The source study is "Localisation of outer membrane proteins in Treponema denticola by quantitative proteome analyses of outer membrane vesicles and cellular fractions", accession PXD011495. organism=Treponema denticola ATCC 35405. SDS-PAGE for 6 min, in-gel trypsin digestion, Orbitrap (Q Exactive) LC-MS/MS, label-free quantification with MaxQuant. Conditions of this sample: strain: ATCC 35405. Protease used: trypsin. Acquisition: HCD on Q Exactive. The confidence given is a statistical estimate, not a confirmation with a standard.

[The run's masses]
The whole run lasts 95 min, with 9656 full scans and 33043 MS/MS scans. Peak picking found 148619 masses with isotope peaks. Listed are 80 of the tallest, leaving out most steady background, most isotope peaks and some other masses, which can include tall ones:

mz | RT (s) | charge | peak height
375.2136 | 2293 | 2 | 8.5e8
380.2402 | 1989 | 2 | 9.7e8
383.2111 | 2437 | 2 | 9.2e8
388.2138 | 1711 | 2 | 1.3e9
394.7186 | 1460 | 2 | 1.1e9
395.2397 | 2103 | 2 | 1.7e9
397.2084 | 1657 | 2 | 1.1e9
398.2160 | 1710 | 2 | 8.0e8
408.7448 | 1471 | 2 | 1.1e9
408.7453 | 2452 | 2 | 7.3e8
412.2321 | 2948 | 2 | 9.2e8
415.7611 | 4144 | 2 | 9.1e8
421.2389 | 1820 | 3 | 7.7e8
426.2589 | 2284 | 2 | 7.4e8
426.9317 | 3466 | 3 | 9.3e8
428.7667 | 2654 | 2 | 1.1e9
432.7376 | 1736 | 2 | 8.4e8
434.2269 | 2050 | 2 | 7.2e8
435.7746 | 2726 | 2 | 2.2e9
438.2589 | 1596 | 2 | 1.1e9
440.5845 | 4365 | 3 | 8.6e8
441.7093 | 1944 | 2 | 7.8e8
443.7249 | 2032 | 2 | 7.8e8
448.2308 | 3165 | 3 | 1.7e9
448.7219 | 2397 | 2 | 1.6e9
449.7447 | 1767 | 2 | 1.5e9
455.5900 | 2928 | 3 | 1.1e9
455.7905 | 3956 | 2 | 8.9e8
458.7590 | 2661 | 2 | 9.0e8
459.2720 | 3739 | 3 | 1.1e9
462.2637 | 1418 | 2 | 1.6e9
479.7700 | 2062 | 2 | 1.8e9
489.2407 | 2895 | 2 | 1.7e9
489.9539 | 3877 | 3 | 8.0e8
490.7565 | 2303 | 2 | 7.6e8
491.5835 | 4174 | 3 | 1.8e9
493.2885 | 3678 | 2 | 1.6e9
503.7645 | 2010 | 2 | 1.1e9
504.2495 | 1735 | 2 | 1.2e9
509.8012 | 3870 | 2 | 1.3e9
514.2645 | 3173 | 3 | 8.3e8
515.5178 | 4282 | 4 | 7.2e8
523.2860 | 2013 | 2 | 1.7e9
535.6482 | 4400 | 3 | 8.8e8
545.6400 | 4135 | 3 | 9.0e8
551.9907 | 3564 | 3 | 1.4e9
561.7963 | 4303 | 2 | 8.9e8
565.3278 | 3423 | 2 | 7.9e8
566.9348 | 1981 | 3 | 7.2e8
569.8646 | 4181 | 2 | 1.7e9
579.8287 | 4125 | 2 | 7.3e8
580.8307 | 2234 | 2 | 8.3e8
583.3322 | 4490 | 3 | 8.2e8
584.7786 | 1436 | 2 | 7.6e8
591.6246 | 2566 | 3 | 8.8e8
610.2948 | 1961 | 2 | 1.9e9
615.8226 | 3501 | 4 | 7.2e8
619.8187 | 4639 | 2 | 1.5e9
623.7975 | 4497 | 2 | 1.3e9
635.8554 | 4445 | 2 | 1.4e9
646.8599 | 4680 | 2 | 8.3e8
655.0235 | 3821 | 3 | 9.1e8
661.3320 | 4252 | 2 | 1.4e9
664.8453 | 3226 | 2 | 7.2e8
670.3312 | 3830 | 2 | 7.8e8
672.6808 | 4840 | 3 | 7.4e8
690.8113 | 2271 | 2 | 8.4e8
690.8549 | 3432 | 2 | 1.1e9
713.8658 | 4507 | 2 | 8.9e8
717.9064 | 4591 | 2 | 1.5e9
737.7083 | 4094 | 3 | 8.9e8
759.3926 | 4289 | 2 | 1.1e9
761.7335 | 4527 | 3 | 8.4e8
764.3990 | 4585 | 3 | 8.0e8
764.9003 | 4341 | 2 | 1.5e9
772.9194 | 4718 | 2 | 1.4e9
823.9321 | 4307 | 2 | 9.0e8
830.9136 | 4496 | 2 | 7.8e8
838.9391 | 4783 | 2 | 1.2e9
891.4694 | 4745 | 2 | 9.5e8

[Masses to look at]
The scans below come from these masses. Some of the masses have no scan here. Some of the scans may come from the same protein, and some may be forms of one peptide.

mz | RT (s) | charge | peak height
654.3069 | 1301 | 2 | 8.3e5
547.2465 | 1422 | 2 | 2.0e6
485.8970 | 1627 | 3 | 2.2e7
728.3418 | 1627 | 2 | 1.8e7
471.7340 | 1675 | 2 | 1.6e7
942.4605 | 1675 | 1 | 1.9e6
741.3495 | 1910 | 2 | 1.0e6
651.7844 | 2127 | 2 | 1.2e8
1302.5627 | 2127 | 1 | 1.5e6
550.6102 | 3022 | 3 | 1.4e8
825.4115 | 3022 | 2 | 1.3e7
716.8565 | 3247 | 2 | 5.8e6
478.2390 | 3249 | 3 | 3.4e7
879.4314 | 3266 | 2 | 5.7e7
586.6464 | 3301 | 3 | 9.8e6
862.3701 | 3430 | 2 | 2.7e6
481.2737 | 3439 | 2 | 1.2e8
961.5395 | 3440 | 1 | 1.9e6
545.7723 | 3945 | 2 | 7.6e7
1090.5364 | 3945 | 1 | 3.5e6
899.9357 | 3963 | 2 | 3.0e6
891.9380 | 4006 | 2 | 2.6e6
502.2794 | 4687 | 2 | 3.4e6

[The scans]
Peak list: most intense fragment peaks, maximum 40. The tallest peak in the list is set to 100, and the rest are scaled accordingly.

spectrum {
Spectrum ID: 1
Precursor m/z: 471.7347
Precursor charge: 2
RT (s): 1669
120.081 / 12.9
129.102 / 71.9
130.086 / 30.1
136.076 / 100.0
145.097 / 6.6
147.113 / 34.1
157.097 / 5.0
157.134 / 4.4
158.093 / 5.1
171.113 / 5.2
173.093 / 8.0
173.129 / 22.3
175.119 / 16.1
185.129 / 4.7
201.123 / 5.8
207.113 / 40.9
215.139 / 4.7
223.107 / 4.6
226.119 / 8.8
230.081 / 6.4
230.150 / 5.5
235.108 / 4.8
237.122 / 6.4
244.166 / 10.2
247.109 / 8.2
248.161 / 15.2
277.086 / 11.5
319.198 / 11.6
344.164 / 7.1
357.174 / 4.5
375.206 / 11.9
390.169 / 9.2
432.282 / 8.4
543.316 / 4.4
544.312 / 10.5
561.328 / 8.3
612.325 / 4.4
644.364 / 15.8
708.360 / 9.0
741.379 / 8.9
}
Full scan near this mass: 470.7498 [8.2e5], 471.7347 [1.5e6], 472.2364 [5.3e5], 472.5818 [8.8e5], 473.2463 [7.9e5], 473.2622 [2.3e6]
Leading candidate: AYM(ox)ELATK
Reliability: 0.99
Peaks accounted for: 147.113: y1, 248.161: y2, 319.198: y3, 432.282: y4, 561.328: y5, 708.360: y6, 235.108: b2, 129.102: y1-H2O, 130.086: y1-NH3, 230.150: y2-H2O, 543.316: y5-H2O, 644.364: y6-CH4SO, 207.113: a2, 145.097: internal AT-CO, 157.134: internal LA-CO, 173.093: internal AT, 185.129: internal LA, 277.086: internal M(ox)E, 390.169: internal M(ox)EL, 136.076: immonium Y

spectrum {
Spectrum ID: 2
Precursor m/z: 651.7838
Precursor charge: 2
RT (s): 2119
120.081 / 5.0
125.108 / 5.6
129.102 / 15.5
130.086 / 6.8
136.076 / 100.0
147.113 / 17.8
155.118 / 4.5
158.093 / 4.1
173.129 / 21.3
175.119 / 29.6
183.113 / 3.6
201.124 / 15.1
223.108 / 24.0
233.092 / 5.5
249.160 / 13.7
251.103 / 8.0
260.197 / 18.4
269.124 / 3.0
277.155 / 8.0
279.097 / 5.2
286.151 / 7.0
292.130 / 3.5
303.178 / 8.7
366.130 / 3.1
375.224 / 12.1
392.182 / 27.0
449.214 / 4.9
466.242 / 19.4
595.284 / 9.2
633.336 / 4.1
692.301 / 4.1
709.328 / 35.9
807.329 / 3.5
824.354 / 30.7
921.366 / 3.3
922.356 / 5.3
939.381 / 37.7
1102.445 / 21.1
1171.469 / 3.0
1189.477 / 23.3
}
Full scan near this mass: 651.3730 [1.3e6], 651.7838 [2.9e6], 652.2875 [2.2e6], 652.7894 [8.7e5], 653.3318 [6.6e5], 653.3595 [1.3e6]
Leading candidate: LSYDDNEYQR
Reliability: 0.99
Peaks accounted for: 175.119: y1, 303.178: y2, 466.242: y3, 595.284: y4, 709.328: y5, 824.354: y6, 939.381: y7, 1102.445: y8, 1189.477: y9, 201.124: b2, 158.093: y1-NH3, 286.151: y2-NH3, 449.214: y3-NH3, 692.301: y5-NH3, 807.329: y6-NH3, 921.366: y7-H2O, 922.356: y7-NH3, 1171.469: y9-H2O, 183.113: b2-H2O, 173.129: a2, 223.108: internal SY-CO, 233.092: internal SY-H2O, 251.103: internal SY, 279.097: internal YD, 292.130: internal YQ, 366.130: internal SYD, 136.076: immonium Y

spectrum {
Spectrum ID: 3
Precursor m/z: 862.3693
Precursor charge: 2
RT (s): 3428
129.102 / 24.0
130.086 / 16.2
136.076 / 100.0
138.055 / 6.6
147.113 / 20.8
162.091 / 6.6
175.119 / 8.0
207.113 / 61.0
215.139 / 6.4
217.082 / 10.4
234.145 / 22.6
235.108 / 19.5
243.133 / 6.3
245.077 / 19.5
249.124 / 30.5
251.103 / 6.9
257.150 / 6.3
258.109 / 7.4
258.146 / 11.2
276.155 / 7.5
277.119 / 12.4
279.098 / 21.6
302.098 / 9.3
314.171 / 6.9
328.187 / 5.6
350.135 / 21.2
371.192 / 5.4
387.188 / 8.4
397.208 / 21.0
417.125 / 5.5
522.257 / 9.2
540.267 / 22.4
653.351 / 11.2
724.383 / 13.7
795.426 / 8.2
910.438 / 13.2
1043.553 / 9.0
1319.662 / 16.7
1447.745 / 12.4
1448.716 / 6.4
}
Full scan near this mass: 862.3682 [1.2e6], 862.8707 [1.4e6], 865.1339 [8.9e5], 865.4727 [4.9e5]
Leading candidate: AYDEGDYDAAIE(me)YSK
Reliability: 0.90
Peaks accounted for: 147.113: y1, 234.145: y2, 397.208: y3, 540.267: y4, 653.351: y5, 724.383: y6, 795.426: y7, 235.108: b2, 350.135: b3, 129.102: y1-H2O, 130.086: y1-NH3, 522.257: y4-H2O, 207.113: a2, 217.082: internal DE-CO, 245.077: internal DE, 251.103: internal YS, 257.150: internal IE(me), 258.109: internal DAA, 279.098: internal YD, 302.098: internal DEG, 328.187: internal AIE(me), 371.192: internal DAAI, 417.125: internal DEGD, 136.076: immonium Y

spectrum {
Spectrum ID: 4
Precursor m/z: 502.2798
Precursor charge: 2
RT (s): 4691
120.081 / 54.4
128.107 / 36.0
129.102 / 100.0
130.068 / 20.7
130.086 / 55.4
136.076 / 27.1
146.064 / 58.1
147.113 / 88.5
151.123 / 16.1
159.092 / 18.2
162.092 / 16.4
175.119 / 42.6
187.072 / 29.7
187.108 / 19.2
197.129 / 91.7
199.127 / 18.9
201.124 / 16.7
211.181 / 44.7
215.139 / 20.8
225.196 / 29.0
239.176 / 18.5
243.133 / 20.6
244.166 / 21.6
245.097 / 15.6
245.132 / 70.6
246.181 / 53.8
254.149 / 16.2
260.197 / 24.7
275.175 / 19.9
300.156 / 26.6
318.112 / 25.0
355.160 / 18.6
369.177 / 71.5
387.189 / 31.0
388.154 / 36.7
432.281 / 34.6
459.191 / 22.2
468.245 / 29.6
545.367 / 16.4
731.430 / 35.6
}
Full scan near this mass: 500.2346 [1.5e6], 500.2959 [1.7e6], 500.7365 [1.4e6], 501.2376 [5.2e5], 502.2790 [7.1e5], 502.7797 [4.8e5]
Leading candidate: (ac)-VMDALSVVK
Reliability: 0.90
Peaks accounted for: 147.113: y1, 246.181: y2, 432.281: y4, 545.367: y5, 731.430: y7, 388.154: b3, 459.191: b4, 129.102: y1-H2O, 130.086: y1-NH3, 245.132: a2, 300.156: internal DAL, 318.112: internal MDA, 387.189: internal DALS

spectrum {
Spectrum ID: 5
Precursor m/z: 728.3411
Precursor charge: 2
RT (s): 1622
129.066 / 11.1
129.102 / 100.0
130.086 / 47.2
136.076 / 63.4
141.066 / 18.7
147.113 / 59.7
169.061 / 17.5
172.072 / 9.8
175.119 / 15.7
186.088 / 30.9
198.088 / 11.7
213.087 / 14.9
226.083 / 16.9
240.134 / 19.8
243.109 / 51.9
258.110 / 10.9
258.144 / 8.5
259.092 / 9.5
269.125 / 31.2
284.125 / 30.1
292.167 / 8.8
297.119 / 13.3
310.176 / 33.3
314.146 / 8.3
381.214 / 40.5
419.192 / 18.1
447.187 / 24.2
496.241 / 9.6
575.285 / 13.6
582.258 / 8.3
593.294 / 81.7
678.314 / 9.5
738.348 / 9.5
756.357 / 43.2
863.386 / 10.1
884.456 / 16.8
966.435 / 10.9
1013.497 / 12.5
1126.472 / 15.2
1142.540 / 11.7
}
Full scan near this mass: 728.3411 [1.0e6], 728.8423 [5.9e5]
Leading candidate: ANGAEEKYPDAYK
Reliability: 0.99
Peaks accounted for: 147.113: y1, 310.176: y2, 381.214: y3, 496.241: y4, 593.294: y5, 756.357: y6, 884.456: y7, 1013.497: y8, 1142.540: y9, 186.088: b2, 243.109: b3, 314.146: b4, 863.386: b8, 129.102: y1-H2O, 130.086: y1-NH3, 292.167: y2-H2O, 575.285: y5-H2O, 738.348: y6-H2O, 169.061: b2-NH3, 226.083: b3-NH3, 297.119: b4-NH3, 129.066: internal GA, 172.072: internal NG, 213.087: internal PD, 240.134: internal EK-H2O, 258.110: internal GAE, 258.144: internal EK, 259.092: internal EE, 284.125: internal PDA, 447.187: internal YPDA, 136.076: immonium Y

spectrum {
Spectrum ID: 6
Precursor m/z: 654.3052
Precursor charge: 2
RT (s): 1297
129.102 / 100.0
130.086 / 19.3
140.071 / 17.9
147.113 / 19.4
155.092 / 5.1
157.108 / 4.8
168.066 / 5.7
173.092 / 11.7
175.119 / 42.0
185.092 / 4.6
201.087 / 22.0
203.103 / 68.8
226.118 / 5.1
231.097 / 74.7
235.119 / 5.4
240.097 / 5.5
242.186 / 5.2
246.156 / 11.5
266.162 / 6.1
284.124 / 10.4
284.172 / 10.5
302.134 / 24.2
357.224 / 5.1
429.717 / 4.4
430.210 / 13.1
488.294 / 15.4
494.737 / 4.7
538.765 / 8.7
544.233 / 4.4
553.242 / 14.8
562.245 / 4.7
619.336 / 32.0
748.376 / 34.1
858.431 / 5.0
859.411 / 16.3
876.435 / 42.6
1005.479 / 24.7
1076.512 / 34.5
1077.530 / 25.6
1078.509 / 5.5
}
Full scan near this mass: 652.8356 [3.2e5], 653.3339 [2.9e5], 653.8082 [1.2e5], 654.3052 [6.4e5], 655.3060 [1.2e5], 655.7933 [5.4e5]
Leading candidate: TEAEQEMNKAR isolated at M+1
Reliability: 0.90
Peaks accounted for: 175.119: y1, 246.156: y2, 488.294: y4, 619.336: y5, 748.376: y6, 876.435: y7, 1005.479: y8, 1076.512: y9, 538.765: y9++, 231.097: b2, 302.134: b3, 157.108: y1-H2O, 357.224: y3-NH3, 858.431: y7-H2O, 859.411: y7-NH3, 429.717: y7-H2O++, 430.210: y7-NH3++, 284.124: b3-H2O, 203.103: a2, 173.092: internal EA-CO, 201.087: internal EA

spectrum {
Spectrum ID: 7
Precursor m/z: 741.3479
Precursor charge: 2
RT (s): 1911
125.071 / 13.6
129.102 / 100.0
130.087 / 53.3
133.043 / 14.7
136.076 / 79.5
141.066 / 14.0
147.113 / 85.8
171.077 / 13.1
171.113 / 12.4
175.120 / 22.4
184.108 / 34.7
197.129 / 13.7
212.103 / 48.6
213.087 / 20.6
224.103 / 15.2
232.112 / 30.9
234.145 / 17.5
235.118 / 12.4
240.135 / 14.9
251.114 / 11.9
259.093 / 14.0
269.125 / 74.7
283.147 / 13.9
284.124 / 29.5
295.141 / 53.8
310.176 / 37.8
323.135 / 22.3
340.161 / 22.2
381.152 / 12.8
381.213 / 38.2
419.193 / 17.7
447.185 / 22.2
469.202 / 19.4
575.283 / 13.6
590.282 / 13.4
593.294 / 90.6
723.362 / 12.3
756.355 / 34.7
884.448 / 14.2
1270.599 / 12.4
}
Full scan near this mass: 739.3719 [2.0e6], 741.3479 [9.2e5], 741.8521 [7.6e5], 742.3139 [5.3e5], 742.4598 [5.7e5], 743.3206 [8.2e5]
Compared with scan 5, this peptide measures about 26.01 Da heavier. Shared peaks include that scan's y1, y2, y3, y5, y6 and y7. Shifted by that mass: that scan's b2 to 212.103, b3 to 269.125, b4 to 340.161.
Leading candidate: (+26)-ANGAEEKYPDAYK
Reliability: 0.90
Peaks accounted for: 147.113: y1, 310.176: y2, 381.213: y3, 593.294: y5, 756.355: y6, 884.448: y7, 1270.599: y11, 212.103: b2, 269.125: b3, 340.161: b4, 469.202: b5, 129.102: y1-H2O, 130.087: y1-NH3, 575.283: y5-H2O, 251.114: b3-H2O, 323.135: b4-NH3, 184.108: a2, 213.087: internal PD, 259.093: internal EE, 284.124: internal PDA, 447.185: internal YPDA, 136.076: immonium Y

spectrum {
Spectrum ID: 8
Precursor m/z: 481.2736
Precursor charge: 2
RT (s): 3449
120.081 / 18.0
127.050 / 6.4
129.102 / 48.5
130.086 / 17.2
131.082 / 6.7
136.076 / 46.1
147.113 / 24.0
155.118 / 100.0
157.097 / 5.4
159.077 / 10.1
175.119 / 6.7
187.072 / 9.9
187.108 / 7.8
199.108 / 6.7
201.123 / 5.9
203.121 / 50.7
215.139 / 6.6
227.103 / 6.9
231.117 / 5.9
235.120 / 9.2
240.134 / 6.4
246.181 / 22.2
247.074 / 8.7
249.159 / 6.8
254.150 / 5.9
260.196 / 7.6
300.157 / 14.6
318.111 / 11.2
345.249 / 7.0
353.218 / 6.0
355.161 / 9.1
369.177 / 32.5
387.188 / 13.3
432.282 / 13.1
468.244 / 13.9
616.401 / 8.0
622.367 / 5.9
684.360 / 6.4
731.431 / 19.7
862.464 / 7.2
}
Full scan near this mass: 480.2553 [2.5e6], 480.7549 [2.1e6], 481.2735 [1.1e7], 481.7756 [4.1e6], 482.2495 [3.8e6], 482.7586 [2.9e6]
Against scan 4, this peptide measures about 42.01 Da lighter. Recurring here: that scan's y1, y2, y4 and y7.
Leading candidate: VMDALSVVK
Reliability: 0.99
Peaks accounted for: 147.113: y1, 246.181: y2, 345.249: y3, 432.282: y4, 616.401: y6, 731.431: y7, 862.464: y8, 231.117: b2, 129.102: y1-H2O, 130.086: y1-NH3, 203.121: a2, 300.157: internal DAL, 318.111: internal MDA, 387.188: internal DALS

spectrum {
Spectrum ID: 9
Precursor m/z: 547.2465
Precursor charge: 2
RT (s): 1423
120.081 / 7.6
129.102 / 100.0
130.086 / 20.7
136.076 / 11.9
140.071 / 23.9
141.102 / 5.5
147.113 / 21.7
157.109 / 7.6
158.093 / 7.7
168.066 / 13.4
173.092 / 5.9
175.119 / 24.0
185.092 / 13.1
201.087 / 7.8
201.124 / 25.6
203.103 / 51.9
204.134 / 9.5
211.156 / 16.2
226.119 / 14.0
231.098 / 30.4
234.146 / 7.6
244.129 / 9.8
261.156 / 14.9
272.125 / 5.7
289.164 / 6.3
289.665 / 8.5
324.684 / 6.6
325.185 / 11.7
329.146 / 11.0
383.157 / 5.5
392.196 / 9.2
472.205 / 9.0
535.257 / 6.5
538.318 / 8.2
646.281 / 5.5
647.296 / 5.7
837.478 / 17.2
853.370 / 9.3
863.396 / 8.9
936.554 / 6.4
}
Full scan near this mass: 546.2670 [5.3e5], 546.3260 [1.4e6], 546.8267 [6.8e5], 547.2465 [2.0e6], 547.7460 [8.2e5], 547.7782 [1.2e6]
Leading candidate: TEAEQE(me)MNK
Reliability: 0.90
Peaks accounted for: 147.113: y1, 261.156: y2, 392.196: y3, 535.257: y4, 863.396: y7, 231.098: b2, 129.102: y1-H2O, 130.086: y1-NH3, 244.129: y2-NH3, 646.281: y5-NH3, 203.103: a2, 329.146: internal AEQ, 472.205: internal AEQE(me)

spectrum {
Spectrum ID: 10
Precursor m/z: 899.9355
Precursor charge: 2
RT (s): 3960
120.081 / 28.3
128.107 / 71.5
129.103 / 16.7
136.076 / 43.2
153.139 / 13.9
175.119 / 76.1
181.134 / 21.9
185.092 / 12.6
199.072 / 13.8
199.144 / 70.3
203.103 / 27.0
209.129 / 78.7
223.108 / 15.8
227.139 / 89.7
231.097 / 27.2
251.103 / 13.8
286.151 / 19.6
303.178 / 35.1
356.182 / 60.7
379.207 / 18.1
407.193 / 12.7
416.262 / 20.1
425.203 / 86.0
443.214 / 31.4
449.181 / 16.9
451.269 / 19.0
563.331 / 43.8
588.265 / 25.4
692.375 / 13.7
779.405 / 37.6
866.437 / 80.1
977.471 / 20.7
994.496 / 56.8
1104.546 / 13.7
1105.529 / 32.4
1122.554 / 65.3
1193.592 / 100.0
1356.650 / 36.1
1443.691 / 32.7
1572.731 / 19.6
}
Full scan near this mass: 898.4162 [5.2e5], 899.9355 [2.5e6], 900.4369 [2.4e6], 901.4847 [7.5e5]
Leading candidate: (ac)-LAESYAQQSSEFIQR
Reliability: 0.85
Peaks accounted for: 175.119: y1, 303.178: y2, 416.262: y3, 563.331: y4, 692.375: y5, 779.405: y6, 866.437: y7, 994.496: y8, 1122.554: y9, 1193.592: y10, 1356.650: y11, 1443.691: y12, 1572.731: y13, 227.139: b2, 356.182: b3, 443.214: b4, 286.151: y2-NH3, 977.471: y8-NH3, 1104.546: y9-H2O, 1105.529: y9-NH3, 209.129: b2-H2O, 425.203: b4-H2O, 588.265: b5-H2O, 128.107: a1, 199.144: a2, 223.108: internal SY-CO, 251.103: internal SY, 120.081: immonium F, 136.076: immonium Y

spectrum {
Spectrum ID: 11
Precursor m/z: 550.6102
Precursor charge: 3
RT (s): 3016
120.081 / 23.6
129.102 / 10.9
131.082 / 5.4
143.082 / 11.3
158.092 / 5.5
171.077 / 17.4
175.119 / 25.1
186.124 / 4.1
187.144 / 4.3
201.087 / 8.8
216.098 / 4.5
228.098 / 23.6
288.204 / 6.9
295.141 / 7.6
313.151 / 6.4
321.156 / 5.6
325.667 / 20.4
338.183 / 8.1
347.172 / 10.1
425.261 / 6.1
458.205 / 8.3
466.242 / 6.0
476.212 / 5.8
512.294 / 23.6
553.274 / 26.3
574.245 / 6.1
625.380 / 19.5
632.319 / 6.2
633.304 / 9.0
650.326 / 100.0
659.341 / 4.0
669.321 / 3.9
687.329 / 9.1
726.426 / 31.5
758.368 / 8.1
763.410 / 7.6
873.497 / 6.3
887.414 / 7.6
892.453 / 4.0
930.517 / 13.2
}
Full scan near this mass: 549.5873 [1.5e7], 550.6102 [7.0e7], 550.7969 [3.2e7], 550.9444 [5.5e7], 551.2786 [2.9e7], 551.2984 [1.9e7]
Leading candidate: GKDDTGLAELPSQYR
Reliability: 0.99
Peaks accounted for: 175.119: y1, 338.183: y2, 466.242: y3, 553.274: y4, 650.326: y5, 325.667: y5++, 763.410: y6, 892.453: y7, 186.124: b2, 574.245: b6, 687.329: b7, 758.368: b8, 887.414: b9, 158.092: y1-NH3, 321.156: y2-NH3, 632.319: y5-H2O, 633.304: y5-NH3, 669.321: b7-H2O, 659.341: a7, 201.087: internal AE, 216.098: internal SQ, 295.141: internal PSQ-H2O, 313.151: internal PSQ, 476.212: internal PSQY

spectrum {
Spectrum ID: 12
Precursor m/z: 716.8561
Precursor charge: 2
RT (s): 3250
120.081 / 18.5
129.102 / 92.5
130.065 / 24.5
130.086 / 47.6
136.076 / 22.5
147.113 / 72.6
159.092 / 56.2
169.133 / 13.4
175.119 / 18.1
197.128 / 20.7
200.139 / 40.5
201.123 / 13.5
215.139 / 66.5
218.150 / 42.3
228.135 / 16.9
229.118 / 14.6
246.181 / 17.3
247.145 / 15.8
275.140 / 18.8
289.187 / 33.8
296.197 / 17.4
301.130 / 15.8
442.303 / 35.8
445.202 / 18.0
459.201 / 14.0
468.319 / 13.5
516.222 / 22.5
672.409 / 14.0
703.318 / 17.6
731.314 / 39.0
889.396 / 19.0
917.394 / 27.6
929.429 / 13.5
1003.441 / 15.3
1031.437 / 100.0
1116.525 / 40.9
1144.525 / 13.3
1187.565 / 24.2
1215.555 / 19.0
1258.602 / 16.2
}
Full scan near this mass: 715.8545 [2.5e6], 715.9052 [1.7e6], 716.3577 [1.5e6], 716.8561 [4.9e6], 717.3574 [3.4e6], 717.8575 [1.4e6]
Leading candidate: GERDC(cam)LWNIAAK
Reliability: 0.99
Peaks accounted for: 147.113: y1, 218.150: y2, 289.187: y3, 731.314: b6, 917.394: b7, 459.201: b7++, 1031.437: b8, 516.222: b8++, 1144.525: b9, 1215.555: b10, 129.102: y1-H2O, 130.086: y1-NH3, 200.139: y2-H2O, 201.123: y2-NH3, 703.318: a6, 889.396: a7, 1003.441: a8, 1116.525: a9, 1187.565: a10, 228.135: internal NI, 301.130: internal WN, 159.092: immonium W

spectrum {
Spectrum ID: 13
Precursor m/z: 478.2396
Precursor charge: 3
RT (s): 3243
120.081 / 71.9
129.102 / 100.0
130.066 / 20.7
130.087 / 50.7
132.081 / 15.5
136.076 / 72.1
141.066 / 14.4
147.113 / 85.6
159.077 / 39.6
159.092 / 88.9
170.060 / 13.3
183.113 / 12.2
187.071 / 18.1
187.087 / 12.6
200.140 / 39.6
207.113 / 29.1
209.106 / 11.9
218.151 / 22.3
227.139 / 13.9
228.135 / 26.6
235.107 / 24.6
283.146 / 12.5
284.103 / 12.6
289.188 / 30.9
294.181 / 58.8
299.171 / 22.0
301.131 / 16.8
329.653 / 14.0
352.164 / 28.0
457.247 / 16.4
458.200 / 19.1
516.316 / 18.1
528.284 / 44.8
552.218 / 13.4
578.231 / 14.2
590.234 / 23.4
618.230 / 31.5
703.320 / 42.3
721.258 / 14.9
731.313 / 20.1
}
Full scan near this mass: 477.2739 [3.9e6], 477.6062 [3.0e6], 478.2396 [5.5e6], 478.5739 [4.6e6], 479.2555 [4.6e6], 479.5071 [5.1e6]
Same neutral mass as scan 12, in a different charge state and at about the same time. Shared peaks include that scan's b6, y1, y2 and y3.
Leading candidate: GERDC(cam)LWNIAAK
Reliability: 0.99
Peaks accounted for: 147.113: y1, 218.151: y2, 289.188: y3, 516.316: y5, 187.071: b2, 458.200: b4, 618.230: b5, 731.313: b6, 129.102: y1-H2O, 130.087: y1-NH3, 200.140: y2-H2O, 159.077: a2, 590.234: a5, 703.320: a6, 299.171: internal NIA, 159.092: immonium W

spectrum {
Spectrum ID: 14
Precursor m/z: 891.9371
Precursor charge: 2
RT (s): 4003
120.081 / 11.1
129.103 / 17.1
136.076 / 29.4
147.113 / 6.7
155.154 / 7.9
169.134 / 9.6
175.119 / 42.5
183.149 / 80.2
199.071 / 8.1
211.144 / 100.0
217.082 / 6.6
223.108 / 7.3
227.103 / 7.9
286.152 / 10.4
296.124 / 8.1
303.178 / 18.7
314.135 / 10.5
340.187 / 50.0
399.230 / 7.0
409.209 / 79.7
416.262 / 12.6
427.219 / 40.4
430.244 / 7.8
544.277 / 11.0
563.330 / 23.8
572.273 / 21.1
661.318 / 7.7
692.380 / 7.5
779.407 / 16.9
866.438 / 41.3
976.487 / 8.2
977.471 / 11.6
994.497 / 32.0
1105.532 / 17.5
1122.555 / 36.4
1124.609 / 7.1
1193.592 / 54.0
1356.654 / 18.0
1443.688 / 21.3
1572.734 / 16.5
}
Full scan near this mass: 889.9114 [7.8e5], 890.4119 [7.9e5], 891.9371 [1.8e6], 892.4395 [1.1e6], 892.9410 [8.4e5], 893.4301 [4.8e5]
Against scan 10, the neutral mass is about 16.00 Da lighter. The peaks in common include scan 10's y6, y7, y8, y9, y10, y11, y12 and y13. Shifted by that mass: scan 10's b2 to 211.144, b3 to 340.187, b4 to 427.219.
Leading candidate: (+26)-LAESYAQQSSEFIQR
Reliability: 0.90
Peaks accounted for: 175.119: y1, 303.178: y2, 416.262: y3, 563.330: y4, 692.380: y5, 779.407: y6, 866.438: y7, 994.497: y8, 1122.555: y9, 1193.592: y10, 1356.654: y11, 1443.688: y12, 1572.734: y13, 211.144: b2, 340.187: b3, 427.219: b4, 661.318: b6, 286.152: y2-NH3, 976.487: y8-H2O, 977.471: y8-NH3, 1105.532: y9-NH3, 409.209: b4-H2O, 572.273: b5-H2O, 183.149: a2, 199.071: internal ES-H2O, 217.082: internal ES, 120.081: immonium F, 136.076: immonium Y

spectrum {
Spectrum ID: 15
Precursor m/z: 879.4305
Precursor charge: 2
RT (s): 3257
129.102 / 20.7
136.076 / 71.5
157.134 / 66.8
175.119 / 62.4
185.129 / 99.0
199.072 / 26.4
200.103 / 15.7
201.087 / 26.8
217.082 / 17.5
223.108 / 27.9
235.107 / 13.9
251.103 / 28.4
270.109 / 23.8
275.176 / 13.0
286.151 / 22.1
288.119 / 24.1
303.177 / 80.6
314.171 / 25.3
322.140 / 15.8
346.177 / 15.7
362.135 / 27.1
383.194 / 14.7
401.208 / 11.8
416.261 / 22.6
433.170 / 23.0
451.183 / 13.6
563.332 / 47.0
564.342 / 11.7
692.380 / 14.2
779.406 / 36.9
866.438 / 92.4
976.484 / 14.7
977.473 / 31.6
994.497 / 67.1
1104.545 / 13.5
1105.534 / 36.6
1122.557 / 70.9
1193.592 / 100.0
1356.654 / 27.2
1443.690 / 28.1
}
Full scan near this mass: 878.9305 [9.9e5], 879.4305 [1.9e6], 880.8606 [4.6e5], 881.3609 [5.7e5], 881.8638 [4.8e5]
Leading candidate: LAESYAQQSSEFIQR isolated at M+1
Reliability: 0.99
Peaks accounted for: 175.119: y1, 303.177: y2, 416.261: y3, 563.332: y4, 692.380: y5, 779.406: y6, 866.438: y7, 994.497: y8, 1122.557: y9, 1193.592: y10, 1356.654: y11, 1443.690: y12, 185.129: b2, 314.171: b3, 401.208: b4, 286.151: y2-NH3, 976.484: y8-H2O, 977.473: y8-NH3, 1104.545: y9-H2O, 1105.534: y9-NH3, 383.194: b4-H2O, 157.134: a2, 199.072: internal ES-H2O, 200.103: internal AQ, 201.087: internal AE, 217.082: internal ES, 223.108: internal SY-CO, 235.107: internal YA, 251.103: internal SY, 270.109: internal AES-H2O, 288.119: internal AES, 322.140: internal SYA, 451.183: internal AESY, 136.076: immonium Y

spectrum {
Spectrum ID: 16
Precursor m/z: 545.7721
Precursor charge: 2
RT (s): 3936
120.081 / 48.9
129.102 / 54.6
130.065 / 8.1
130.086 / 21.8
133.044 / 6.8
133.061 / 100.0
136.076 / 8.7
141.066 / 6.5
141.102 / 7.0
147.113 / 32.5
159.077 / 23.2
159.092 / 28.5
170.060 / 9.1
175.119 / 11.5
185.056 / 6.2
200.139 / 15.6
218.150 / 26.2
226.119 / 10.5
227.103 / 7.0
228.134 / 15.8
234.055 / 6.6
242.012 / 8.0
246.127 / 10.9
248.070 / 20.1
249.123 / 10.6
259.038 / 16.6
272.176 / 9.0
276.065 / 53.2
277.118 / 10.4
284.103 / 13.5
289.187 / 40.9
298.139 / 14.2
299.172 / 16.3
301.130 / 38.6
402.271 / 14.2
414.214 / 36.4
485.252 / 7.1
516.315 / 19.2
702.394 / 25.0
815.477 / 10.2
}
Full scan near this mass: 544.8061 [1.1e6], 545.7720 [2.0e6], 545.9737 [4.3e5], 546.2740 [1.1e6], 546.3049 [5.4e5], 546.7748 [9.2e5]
Against scan 13, the neutral mass is about 342.17 Da lighter. Recurring here: that scan's y1, y2, y3 and y5. Shifted by that mass: scan 13's b5 to 276.065 (b2 here).
Leading candidate: DC(cam)LWNIAAK
Reliability: 0.99
Peaks accounted for: 147.113: y1, 218.150: y2, 289.187: y3, 402.271: y4, 516.315: y5, 702.394: y6, 815.477: y7, 276.065: b2, 129.102: y1-H2O, 130.086: y1-NH3, 200.139: y2-H2O, 248.070: a2, 299.172: internal NIA, 414.214: internal LWN, 485.252: internal WNIA, 133.044: immonium C(cam), 159.092: immonium W

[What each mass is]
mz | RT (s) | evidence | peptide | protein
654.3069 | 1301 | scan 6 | TEAEQEMNKAR isolated at M+1 | Treponemal membrane protein, putative (Q73JI5)
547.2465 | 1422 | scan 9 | TEAEQE(me)MNK | Treponemal membrane protein, putative (Q73JI5)
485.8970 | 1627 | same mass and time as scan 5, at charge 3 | ANGAEEKYPDAYK | Treponemal membrane protein, putative (Q73JI5)
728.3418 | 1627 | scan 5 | ANGAEEKYPDAYK | Treponemal membrane protein, putative (Q73JI5)
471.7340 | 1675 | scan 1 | AYM(ox)ELATK | Treponemal membrane protein, putative (Q73JI5)
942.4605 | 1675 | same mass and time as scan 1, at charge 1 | AYM(ox)ELATK | Treponemal membrane protein, putative (Q73JI5)
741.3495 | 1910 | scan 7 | (+26)-ANGAEEKYPDAYK | Treponemal membrane protein, putative (Q73JI5)
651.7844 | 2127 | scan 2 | LSYDDNEYQR | Treponemal membrane protein, putative (Q73JI5)
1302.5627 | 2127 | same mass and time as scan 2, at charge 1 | LSYDDNEYQR | Treponemal membrane protein, putative (Q73JI5)
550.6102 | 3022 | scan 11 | GKDDTGLAELPSQYR | Treponemal membrane protein, putative (Q73JI5)
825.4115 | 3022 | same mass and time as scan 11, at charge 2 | GKDDTGLAELPSQYR | Treponemal membrane protein, putative (Q73JI5)
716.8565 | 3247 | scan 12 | GERDC(cam)LWNIAAK | Treponemal membrane protein, putative (Q73JI5)
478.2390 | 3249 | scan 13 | GERDC(cam)LWNIAAK | Treponemal membrane protein, putative (Q73JI5)
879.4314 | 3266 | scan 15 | LAESYAQQSSEFIQR isolated at M+1 | Treponemal membrane protein, putative (Q73JI5)
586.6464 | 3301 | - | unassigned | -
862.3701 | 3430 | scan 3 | AYDEGDYDAAIE(me)YSK | Treponemal membrane protein, putative (Q73JI5)
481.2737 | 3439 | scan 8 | VMDALSVVK | Treponemal membrane protein, putative (Q73JI5)
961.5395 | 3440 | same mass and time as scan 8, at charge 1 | VMDALSVVK | Treponemal membrane protein, putative (Q73JI5)
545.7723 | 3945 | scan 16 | DC(cam)LWNIAAK | Treponemal membrane protein, putative (Q73JI5)
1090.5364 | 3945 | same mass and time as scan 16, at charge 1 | DC(cam)LWNIAAK | Treponemal membrane protein, putative (Q73JI5)
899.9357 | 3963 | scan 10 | (ac)-LAESYAQQSSEFIQR | Treponemal membrane protein, putative (Q73JI5)
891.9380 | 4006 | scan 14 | (+26)-LAESYAQQSSEFIQR | Treponemal membrane protein, putative (Q73JI5)
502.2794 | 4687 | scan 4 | (ac)-VMDALSVVK | Treponemal membrane protein, putative (Q73JI5)

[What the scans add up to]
- Scans 1, 2, 3, 4, 5, 6, 7, 8, 9, 10, 11, 12, 13, 14, 15 and 16: 11 peptides of Treponemal membrane protein, putative (TDE_2433, Q73JI5). These scans cover residues 20-29, 33-70, 75-85, 93-105, 133-156 and 162-173 of its 233 residues.